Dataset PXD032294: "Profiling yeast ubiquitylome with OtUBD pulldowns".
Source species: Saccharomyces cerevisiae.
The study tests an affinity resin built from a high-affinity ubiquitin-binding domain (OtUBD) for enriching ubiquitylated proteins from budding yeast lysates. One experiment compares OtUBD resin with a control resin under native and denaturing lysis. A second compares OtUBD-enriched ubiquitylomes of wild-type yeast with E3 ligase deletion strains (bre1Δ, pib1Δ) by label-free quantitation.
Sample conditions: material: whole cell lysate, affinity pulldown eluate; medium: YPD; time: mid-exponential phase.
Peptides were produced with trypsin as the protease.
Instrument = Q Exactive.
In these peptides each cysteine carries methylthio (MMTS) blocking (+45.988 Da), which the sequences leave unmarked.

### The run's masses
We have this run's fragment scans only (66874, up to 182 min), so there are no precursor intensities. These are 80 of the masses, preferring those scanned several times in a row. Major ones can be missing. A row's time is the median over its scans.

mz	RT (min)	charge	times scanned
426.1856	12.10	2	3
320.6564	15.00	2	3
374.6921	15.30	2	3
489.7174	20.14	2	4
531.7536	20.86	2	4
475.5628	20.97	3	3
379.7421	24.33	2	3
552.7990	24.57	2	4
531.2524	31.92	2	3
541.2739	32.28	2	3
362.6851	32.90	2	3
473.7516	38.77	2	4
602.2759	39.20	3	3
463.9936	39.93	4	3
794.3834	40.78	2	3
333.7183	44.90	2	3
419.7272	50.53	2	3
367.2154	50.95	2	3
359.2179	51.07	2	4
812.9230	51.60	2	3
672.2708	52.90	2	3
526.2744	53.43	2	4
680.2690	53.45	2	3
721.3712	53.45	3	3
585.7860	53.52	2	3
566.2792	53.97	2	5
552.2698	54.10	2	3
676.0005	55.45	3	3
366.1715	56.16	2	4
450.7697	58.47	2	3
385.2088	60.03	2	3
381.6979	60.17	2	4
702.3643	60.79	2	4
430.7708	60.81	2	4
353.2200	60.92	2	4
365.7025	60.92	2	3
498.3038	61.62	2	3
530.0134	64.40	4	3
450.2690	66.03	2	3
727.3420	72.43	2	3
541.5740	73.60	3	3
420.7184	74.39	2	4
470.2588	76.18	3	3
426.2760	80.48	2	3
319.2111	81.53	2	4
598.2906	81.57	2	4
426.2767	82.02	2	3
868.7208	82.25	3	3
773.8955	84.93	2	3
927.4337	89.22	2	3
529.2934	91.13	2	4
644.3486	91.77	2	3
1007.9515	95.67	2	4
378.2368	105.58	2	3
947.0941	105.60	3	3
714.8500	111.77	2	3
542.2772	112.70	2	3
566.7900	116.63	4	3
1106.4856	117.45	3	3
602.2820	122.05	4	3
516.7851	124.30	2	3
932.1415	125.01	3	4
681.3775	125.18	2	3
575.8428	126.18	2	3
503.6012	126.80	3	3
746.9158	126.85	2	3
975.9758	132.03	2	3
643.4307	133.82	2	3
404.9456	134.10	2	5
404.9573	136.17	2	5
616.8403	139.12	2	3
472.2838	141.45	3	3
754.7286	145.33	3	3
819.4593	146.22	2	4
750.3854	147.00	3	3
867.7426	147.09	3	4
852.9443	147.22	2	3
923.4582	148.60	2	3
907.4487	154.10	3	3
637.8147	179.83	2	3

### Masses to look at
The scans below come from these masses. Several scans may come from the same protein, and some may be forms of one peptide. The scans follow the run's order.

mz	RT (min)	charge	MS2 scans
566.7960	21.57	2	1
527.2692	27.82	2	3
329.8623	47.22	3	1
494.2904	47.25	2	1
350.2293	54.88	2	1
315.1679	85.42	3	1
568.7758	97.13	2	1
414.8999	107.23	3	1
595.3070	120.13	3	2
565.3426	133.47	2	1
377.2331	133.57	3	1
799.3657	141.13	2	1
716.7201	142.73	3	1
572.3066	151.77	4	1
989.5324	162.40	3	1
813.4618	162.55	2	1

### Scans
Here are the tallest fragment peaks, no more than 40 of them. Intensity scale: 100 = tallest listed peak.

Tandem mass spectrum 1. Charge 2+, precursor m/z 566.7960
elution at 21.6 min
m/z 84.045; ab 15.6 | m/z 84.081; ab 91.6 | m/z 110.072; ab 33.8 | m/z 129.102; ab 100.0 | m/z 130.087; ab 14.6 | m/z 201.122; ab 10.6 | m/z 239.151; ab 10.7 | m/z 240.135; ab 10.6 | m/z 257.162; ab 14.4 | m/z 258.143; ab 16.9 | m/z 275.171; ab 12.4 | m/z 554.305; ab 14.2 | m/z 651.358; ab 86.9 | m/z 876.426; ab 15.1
Ranking: {"KQELTEEQK": "90%"}
Fragment ions:
84.045	imm. E-H2O
84.081	imm. K-NH3
129.102	y1-H2O
130.087	y1-NH3
239.151	b2-H2O
240.135	b2-NH3
257.162	b2
258.143	y2-NH3
275.171	y2
876.426	y7

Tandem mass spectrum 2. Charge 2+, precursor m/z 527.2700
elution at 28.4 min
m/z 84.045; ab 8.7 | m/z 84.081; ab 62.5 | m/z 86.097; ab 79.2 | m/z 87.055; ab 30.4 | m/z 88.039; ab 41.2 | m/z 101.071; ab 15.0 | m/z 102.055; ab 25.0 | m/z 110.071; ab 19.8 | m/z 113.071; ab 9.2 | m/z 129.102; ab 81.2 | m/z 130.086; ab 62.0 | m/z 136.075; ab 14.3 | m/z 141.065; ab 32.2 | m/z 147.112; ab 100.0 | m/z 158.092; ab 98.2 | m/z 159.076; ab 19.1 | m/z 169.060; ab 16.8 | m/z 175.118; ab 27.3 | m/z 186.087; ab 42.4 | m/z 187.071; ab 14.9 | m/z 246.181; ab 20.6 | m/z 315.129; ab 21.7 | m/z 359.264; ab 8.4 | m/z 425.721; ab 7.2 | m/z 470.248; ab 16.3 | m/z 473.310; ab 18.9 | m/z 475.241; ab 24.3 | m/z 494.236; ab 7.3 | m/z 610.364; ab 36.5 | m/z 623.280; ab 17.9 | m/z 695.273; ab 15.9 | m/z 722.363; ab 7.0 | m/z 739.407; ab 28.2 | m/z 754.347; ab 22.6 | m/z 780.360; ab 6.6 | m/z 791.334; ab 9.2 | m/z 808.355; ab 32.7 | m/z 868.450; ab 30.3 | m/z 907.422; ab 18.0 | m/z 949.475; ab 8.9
Ranking: {"NAEQ(deam)HNLVK": "98%"}
Fragment ions:
84.045	imm. E-H2O
84.081	imm. K-NH3
86.097	imm. L/I
87.055	a1
102.055	imm. E
110.071	imm. H
129.102	y1-H2O
130.086	y1-NH3
147.112	y1
158.092	a2
169.060	b2-NH3
186.087	b2
246.181	y2
315.129	b3
359.264	y3
425.721	y7-H2O²⁺
470.248	y8²⁺
473.310	y4
494.236	int(Q(deam)HNL)
610.364	y5
695.273	b6
739.407	y6
780.360	a7
791.334	b7-NH3
808.355	b7
868.450	y7
907.422	b8

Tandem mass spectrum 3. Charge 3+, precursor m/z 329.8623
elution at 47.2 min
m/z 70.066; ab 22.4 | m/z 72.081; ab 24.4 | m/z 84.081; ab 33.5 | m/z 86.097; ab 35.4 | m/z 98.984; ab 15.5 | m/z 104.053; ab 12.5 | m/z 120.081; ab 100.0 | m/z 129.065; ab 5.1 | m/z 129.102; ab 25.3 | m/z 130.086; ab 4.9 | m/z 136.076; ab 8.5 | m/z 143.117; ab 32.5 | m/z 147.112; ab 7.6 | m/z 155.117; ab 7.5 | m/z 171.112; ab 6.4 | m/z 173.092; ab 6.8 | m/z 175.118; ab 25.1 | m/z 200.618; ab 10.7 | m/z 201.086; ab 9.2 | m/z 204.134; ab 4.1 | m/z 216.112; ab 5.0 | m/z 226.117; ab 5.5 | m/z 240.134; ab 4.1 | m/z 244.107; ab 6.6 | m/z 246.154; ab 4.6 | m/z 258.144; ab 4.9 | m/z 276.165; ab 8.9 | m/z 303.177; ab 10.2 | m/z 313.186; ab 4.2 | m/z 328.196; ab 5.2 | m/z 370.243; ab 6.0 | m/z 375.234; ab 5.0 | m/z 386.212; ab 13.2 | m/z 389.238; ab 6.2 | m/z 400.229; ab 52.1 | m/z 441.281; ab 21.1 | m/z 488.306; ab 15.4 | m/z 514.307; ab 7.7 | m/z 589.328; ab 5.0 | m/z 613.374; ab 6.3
Ranking: {"KQIAFPQR": "99%"}
Fragment ions:
70.066	imm. P
84.081	imm. K-NH3
86.097	imm. L/I
120.081	b2-H2O²⁺
175.118	y1
200.618	y3²⁺
226.117	int(PQ)
240.134	b2-NH3
303.177	y2
313.186	int(QIA)
370.243	b3
400.229	y3
441.281	b4

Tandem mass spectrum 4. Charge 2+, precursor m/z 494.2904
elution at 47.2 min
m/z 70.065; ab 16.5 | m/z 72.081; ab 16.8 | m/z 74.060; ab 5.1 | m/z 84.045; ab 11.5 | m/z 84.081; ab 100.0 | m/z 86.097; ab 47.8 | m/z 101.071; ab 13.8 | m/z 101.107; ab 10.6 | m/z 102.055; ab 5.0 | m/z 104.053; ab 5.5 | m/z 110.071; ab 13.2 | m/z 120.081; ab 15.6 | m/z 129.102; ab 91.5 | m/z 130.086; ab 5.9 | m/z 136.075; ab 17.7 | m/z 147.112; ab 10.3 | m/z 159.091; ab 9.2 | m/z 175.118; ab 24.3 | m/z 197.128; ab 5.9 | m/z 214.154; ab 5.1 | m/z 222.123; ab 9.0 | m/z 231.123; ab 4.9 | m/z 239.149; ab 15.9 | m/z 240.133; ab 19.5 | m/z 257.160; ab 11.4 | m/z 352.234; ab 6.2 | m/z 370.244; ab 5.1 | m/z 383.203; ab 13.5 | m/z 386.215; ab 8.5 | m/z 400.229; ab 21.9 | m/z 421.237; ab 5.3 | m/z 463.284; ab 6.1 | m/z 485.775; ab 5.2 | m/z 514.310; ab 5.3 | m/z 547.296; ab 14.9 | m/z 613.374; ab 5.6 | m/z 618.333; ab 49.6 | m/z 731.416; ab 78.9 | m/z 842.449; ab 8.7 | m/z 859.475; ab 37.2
The same neutral mass as scan 3, at another charge and at about the same time. Shared peaks include scan 3's b3, y1 and y3.
Ranking: {"KQIAFPQR": "99%"}
Fragment ions:
70.065	imm. P
84.045	imm. Q-NH3
84.081	imm. K-NH3
86.097	imm. L/I
101.071	imm. Q
101.107	a1
120.081	imm. F
175.118	y1
239.149	b2-H2O
240.133	b2-NH3
257.160	b2
352.234	b3-H2O
370.244	b3
383.203	y3-NH3
400.229	y3
485.775	prec-NH3²⁺
547.296	y4
618.333	y5
731.416	y6
842.449	y7-NH3
859.475	y7

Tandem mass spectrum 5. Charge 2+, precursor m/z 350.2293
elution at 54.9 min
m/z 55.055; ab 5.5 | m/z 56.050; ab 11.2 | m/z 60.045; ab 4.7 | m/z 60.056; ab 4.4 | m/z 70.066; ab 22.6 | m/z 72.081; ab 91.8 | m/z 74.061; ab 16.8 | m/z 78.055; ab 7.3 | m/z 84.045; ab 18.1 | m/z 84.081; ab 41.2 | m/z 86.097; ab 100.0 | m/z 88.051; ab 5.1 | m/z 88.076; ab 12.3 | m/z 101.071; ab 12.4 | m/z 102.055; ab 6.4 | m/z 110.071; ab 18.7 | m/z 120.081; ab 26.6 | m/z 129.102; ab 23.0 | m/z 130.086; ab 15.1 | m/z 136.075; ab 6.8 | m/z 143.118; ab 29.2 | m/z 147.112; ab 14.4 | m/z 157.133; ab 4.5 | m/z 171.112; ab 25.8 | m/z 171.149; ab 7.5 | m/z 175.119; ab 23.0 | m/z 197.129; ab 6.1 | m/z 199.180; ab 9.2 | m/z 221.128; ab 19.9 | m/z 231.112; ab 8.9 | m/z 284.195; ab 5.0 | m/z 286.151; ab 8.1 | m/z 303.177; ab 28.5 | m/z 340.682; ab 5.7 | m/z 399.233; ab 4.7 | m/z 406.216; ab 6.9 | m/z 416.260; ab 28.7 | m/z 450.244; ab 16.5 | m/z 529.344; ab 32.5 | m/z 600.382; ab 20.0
Ranking: {"VALIGAR": "99%"}
Fragment ions:
72.081	imm. V
86.097	imm. L/I
143.118	a2
171.112	b2
175.119	y1
284.195	b3
286.151	y3-NH3
303.177	y3
399.233	y4-NH3
416.260	y4
529.344	y5
600.382	y6

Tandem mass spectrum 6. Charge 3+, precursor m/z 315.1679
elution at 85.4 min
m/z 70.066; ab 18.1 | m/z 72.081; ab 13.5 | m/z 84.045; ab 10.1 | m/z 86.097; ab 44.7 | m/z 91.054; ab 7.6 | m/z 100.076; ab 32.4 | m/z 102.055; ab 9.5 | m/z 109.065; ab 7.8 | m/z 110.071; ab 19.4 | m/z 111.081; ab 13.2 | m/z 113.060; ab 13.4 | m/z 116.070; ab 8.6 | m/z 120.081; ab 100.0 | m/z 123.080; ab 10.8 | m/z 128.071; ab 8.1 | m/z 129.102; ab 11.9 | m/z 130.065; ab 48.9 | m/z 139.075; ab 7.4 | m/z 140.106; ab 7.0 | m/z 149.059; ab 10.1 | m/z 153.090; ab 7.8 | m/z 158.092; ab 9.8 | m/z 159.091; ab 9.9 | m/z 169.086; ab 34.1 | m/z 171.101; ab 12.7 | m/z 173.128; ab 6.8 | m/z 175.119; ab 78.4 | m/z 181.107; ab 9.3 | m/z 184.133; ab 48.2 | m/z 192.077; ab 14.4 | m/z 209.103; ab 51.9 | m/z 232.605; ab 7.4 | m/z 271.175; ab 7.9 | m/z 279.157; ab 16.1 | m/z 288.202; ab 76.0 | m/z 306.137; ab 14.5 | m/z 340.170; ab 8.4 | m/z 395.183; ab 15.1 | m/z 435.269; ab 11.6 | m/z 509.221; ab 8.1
Ranking: {"AHWNFLR": "99%"}
Fragment ions:
86.097	imm. L/I
110.071	imm. H
120.081	imm. F
158.092	y1-NH3
159.091	imm. W
175.119	y1
181.107	a2
209.103	b2
271.175	y2-NH3
288.202	y2
395.183	b3
435.269	y3
509.221	b4

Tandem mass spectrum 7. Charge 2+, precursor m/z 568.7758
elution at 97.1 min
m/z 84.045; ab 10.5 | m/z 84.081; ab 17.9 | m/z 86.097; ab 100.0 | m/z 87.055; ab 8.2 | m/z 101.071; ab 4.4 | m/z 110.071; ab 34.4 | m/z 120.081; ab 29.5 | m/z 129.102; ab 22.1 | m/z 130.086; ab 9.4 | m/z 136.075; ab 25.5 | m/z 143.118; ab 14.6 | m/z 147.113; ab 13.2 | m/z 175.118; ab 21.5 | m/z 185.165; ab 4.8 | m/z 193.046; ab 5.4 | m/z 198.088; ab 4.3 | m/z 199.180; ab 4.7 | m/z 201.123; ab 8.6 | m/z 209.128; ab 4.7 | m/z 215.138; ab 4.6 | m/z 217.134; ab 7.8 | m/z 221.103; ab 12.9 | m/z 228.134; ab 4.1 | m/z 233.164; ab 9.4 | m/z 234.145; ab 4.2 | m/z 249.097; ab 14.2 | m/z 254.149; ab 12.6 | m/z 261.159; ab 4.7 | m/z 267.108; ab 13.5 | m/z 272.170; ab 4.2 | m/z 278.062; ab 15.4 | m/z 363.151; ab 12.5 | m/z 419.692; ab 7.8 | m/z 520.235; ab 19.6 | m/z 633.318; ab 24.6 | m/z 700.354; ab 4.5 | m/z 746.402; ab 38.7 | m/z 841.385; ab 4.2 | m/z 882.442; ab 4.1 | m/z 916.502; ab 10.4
Ranking: {"ACGIIISEER": "99%"}
Fragment ions:
84.045	imm. E-H2O
86.097	imm. L/I
175.118	y1
193.046	a2
201.123	int(IS)
278.062	b3
520.235	y4
633.318	y5
746.402	y6
916.502	y8

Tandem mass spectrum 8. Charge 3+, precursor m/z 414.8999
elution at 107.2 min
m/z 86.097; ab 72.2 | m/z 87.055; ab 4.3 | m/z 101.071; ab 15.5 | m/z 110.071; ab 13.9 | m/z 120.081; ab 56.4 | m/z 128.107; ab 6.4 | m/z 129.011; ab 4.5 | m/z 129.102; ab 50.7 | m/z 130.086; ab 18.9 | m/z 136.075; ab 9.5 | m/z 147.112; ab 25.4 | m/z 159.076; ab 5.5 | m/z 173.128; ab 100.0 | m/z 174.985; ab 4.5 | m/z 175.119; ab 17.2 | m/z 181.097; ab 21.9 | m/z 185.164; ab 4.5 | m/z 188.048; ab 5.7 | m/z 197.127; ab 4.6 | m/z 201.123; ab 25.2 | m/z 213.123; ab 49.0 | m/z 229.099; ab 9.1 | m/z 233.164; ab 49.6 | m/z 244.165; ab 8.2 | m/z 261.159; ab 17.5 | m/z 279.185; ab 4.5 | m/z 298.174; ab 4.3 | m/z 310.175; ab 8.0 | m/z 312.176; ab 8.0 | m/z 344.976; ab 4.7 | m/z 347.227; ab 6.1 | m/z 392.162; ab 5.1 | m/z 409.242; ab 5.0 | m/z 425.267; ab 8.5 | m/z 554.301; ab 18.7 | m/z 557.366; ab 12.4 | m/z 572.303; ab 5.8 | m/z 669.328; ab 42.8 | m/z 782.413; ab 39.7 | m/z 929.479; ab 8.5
Ranking: {"TVLFIDEIHR": "99%"}
Fragment ions:
86.097	imm. L/I
110.071	imm. H
120.081	imm. F
173.128	a2
175.119	y1
201.123	b2
233.164	int(LF-CO)
261.159	int(LF)
312.176	y2
554.301	y4
669.328	y5
782.413	y6
929.479	y7

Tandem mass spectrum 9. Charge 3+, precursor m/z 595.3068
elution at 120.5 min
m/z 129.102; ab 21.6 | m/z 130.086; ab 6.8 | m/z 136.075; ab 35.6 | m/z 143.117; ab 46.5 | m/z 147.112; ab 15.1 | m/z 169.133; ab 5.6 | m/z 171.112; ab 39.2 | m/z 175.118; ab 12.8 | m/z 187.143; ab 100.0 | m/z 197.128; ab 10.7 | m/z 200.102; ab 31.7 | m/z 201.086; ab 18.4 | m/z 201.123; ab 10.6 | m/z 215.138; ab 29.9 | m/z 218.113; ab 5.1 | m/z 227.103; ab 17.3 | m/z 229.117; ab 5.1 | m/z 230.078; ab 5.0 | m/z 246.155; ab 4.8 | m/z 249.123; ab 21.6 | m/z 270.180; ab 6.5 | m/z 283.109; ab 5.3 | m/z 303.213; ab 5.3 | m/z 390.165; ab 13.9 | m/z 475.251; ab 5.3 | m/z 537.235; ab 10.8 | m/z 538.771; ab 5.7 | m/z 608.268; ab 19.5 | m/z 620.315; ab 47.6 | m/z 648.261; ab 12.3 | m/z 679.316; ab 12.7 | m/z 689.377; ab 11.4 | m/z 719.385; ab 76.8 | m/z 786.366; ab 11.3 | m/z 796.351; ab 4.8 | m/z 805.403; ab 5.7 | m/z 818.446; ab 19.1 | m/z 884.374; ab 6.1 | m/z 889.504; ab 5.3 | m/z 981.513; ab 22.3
Ranking: {"AVVASDIM(ox)YVVGQYPR": "90%"}
Fragment ions:
136.075	imm. Y
143.117	a2
171.112	b2
175.118	y1
201.123	int(DI-CO)
229.117	int(DI)
270.180	b3
620.315	y5
719.385	y6
818.446	y7
981.513	y8

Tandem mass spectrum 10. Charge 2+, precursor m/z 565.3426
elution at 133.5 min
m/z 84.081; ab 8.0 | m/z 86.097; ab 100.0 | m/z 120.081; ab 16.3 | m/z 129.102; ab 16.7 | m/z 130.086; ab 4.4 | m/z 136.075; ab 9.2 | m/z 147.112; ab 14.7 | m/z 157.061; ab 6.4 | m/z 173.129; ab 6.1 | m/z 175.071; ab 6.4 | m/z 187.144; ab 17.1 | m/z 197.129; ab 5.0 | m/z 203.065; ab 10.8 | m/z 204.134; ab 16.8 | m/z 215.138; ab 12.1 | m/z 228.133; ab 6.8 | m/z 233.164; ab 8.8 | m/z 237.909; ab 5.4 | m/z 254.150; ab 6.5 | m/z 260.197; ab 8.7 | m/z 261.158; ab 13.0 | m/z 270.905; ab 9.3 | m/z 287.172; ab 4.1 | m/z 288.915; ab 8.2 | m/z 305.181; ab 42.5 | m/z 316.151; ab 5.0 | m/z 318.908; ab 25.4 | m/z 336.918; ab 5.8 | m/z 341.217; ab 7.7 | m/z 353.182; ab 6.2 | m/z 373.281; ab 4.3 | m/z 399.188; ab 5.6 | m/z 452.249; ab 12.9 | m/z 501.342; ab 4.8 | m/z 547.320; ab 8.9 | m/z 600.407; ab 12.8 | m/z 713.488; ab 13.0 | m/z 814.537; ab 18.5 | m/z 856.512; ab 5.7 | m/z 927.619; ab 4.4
Ranking: {"SDLTLVQILK": "99%"}
Fragment ions:
84.081	imm. K-NH3
86.097	imm. L/I
129.102	y1-H2O
130.086	y1-NH3
147.112	y1
175.071	a2
187.144	int(LT-CO)
197.129	int(LT-H2O)
203.065	b2
215.138	int(LT)
228.133	int(VQ)
260.197	y2
316.151	b3
341.217	int(LVQ)
373.281	y3
399.188	b4-H2O
501.342	y4
600.407	y5
713.488	y6
814.537	y7
927.619	y8

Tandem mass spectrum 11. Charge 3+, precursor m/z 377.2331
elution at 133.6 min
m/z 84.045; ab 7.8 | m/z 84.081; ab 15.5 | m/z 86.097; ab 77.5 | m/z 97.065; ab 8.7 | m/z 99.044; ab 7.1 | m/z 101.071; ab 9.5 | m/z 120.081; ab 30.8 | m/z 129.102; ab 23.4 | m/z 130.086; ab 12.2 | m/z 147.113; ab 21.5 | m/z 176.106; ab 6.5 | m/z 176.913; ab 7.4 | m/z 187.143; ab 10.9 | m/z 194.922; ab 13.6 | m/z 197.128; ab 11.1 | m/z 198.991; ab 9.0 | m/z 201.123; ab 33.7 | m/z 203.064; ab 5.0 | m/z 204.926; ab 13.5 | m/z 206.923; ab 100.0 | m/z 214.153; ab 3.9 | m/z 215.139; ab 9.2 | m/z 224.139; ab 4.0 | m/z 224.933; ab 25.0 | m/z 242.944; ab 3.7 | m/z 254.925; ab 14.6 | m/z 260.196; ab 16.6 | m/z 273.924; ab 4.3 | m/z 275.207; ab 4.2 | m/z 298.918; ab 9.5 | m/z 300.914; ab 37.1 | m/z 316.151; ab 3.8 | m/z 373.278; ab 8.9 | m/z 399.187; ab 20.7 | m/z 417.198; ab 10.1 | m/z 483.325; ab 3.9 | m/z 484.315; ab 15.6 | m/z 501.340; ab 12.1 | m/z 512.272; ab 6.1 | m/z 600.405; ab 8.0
The same neutral mass as scan 10, in a different charge state and at about the same time. The peaks in common include scan 10's b2, b3, y1, y2, y3, y4 and y5.
Ranking: {"SDLTLVQILK": "99%"}
Fragment ions:
84.045	imm. Q-NH3
84.081	imm. K-NH3
86.097	imm. L/I
101.071	imm. Q
129.102	y1-H2O
130.086	y1-NH3
147.113	y1
187.143	y3²⁺
203.064	b2
260.196	y2
316.151	b3
373.278	y3
399.187	b4-H2O
417.198	b4
483.325	y4-H2O
484.315	y4-NH3
501.340	y4
512.272	b5-H2O
600.405	y5

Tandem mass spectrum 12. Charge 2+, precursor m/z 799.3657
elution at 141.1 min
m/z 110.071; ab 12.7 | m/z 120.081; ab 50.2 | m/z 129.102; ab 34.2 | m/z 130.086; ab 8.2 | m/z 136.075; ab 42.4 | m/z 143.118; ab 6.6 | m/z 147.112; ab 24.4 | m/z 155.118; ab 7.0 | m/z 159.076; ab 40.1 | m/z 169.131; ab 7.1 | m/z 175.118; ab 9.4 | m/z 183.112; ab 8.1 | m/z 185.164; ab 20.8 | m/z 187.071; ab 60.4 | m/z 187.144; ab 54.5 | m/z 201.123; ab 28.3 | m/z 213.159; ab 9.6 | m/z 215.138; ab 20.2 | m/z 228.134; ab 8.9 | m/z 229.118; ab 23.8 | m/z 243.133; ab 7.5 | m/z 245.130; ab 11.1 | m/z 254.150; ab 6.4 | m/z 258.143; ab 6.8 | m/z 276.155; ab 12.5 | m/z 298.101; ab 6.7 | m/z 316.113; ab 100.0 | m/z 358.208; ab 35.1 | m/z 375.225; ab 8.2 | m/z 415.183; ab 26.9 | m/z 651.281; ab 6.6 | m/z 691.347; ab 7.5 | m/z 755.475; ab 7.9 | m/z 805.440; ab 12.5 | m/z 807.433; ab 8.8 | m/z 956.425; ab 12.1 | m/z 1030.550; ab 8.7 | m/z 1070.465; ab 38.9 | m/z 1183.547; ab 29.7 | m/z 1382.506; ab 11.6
Ranking: {"DAEVLNCMTTVVEK": "99%"}
Fragment ions:
129.102	y1-H2O
130.086	y1-NH3
147.112	y1
159.076	a2
183.112	int(TV-H2O)
185.164	int(VL-CO)
187.071	b2
201.123	int(TV)
213.159	int(VL)
228.134	int(LN)
229.118	int(EV)
258.143	y2-H2O
276.155	y2
298.101	b3-H2O
316.113	b3
375.225	y3
415.183	b4
807.433	y7
956.425	y8
1070.465	y9
1183.547	y10

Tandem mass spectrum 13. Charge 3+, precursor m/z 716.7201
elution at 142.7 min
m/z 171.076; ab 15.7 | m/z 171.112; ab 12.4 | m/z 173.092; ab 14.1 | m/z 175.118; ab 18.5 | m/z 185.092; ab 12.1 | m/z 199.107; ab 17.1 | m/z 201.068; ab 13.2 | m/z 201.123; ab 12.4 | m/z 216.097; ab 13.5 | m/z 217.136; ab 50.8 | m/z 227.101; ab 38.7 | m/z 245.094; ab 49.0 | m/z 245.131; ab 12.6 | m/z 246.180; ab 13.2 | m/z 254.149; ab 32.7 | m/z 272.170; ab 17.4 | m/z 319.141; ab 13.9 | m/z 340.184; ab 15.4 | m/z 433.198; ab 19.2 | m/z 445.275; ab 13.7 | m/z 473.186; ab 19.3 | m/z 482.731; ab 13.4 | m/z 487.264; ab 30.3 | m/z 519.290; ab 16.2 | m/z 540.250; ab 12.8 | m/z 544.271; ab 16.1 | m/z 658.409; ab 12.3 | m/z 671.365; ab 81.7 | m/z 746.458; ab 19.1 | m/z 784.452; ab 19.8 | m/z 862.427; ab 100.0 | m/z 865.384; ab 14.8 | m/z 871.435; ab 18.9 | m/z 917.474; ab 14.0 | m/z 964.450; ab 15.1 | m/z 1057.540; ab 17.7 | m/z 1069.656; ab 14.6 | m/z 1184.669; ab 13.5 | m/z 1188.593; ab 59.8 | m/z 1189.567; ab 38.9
Ranking: {"HNNRDVEVN(deam)GLQIALDLVK": "70%", "anything else": "30%"}
Fragment ions:
246.180	y2
319.141	b5²⁺
433.198	b7²⁺
482.731	b8²⁺
540.250	b9²⁺
658.409	y6
865.384	b7
964.450	b8
1069.656	y10
1184.669	y11

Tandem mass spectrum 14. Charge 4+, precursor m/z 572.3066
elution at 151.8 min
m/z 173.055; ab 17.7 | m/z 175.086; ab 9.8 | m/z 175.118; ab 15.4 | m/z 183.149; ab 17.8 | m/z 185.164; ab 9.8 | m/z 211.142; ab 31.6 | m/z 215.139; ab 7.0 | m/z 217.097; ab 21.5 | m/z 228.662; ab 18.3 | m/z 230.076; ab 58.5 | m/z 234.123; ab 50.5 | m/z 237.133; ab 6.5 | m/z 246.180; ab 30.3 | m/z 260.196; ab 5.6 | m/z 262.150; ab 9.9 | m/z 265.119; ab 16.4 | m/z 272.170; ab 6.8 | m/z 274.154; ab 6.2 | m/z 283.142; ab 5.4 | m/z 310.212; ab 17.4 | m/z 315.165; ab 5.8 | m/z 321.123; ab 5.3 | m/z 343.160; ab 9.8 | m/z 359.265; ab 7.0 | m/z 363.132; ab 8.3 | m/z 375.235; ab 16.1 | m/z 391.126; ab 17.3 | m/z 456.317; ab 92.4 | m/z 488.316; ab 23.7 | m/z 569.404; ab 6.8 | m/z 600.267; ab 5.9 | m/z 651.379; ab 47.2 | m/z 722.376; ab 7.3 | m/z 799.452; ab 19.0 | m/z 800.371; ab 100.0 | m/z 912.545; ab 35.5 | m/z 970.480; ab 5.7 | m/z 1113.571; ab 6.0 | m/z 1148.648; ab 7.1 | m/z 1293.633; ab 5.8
Ranking: {"NFYEDEKLVHVIDDIPLVK": "90%"}
Fragment ions:
228.662	y4²⁺
234.123	a2
246.180	y2
310.212	int(PLV)
359.265	y3
456.317	y4
569.404	y5
799.452	y7
912.545	y8
1148.648	y10
Likely co-fragmented peptide: DGGLCYLLSR, charge 2, m/z 571.77; its peaks: b2 173.055, y1 175.118, b3 230.076, y2 262.150, b4 343.160, y3 375.235, y4 488.316, y5 651.379, y8 970.480

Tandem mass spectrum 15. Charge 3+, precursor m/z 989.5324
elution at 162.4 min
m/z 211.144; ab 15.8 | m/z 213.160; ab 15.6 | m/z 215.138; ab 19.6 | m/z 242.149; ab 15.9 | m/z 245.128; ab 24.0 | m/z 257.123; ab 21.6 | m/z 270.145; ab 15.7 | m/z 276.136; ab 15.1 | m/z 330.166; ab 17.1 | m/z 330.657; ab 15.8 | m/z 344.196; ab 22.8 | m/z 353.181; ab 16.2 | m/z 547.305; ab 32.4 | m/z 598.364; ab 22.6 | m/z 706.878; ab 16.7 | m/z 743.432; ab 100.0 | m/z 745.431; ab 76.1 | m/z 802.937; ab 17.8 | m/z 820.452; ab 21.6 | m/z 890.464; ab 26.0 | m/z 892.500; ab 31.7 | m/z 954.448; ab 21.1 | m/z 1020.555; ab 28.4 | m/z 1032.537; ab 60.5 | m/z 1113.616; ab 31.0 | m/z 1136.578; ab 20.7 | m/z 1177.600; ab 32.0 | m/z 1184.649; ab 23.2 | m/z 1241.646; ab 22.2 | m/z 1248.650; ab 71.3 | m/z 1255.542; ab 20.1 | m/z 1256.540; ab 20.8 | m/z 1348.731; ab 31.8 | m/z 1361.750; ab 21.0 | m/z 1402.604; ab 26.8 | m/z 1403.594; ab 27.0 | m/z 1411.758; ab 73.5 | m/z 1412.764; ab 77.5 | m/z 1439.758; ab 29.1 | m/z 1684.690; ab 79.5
Ranking: {"RQTVLFFQNTLQQIATSVM(ox)PVTADLK with an M+1 precursor": "90%"}
Fragment ions:
547.305	y5
598.364	b5
743.432	y7
745.431	b6
802.937	b13²⁺
890.464	y8
892.500	b7
1020.555	b8
1113.616	y11-CH4SO
1177.600	y11
1184.649	y12-CH4SO
1248.650	y12
1348.731	b11
1361.750	y13

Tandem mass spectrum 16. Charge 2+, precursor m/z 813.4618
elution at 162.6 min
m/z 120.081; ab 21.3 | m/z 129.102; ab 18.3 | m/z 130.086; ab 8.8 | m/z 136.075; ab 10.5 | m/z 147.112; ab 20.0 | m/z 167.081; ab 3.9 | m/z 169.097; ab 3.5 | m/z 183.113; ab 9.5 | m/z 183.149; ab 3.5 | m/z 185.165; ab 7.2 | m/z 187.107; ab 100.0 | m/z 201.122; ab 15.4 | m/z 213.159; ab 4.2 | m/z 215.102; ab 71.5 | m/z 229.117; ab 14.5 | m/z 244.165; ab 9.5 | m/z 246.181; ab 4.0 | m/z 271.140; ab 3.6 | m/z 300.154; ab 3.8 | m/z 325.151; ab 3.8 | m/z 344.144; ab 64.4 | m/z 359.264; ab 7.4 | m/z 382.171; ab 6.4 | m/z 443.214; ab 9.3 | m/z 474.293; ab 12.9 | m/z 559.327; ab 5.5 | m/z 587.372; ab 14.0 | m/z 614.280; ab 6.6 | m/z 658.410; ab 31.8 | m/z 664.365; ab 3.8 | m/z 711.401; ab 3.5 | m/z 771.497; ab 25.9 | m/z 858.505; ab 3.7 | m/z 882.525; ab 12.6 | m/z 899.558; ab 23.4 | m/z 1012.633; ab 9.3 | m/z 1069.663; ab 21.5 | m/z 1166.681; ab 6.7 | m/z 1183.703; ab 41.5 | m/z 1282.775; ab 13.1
Ranking: {"DVEVNGLQIALDLVK": "99%"}
Fragment ions:
129.102	y1-H2O
130.086	y1-NH3
147.112	y1
185.165	int(LV-CO)
187.107	a2
201.122	int(VE-CO)
213.159	int(LV)
215.102	b2
229.117	int(VE)
246.181	y2
271.140	int(VNG)
300.154	int(ALD)
344.144	b3
359.264	y3
443.214	b4
474.293	y4
587.372	y5
614.280	b6
658.410	y6
771.497	y7
882.525	y8-NH3
899.558	y8
1012.633	y9
1069.663	y10
1166.681	y11-NH3
1183.703	y11
1282.775	y12

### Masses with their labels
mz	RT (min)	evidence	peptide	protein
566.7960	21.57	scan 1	KQELTEEQK	FTR1
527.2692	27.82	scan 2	NAEQ(deam)HNLVK	RPS20
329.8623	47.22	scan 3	KQIAFPQR	RPL35A
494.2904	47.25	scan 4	KQIAFPQR	RPL35A
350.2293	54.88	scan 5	VALIGAR	ARG5,6
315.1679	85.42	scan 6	AHWNFLR	CRM1
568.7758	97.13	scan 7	ACGIIISEER	CRM1
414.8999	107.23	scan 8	TVLFIDEIHR	MGS1
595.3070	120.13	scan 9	AVVASDIM(ox)YVVGQYPR	CRM1
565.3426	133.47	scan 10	SDLTLVQILK	CRM1
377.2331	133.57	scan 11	SDLTLVQILK	CRM1
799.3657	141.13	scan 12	DAEVLNCMTTVVEK	CRM1
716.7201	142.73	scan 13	HNNRDVEVN(deam)GLQIALDLVK (uncertain)	CRM1, if the peptide is right
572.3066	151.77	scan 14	NFYEDEKLVHVIDDIPLVK	ARG5,6
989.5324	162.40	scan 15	RQTVLFFQNTLQQIATSVM(ox)PVTADLK with an M+1 precursor	CRM1
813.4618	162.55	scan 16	DVEVNGLQIALDLVK	CRM1

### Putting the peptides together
- Scans 5 and 14: 2 peptides of Protein ARG5,6, mitochondrial (ARG5,6, Q01217). These scans cover residues 543-549 and 782-800 of its 863 residues.
- Scans 6, 7, 9, 10, 11, 12, 15 and 16: 7 peptides of Exportin-1 (CRM1, P30822). These scans cover residues 118-127, 273-298, 549-564, 568-574, 647-656, 808-821 and 899-913 of its 1084 residues. Scan 13 may belong here too.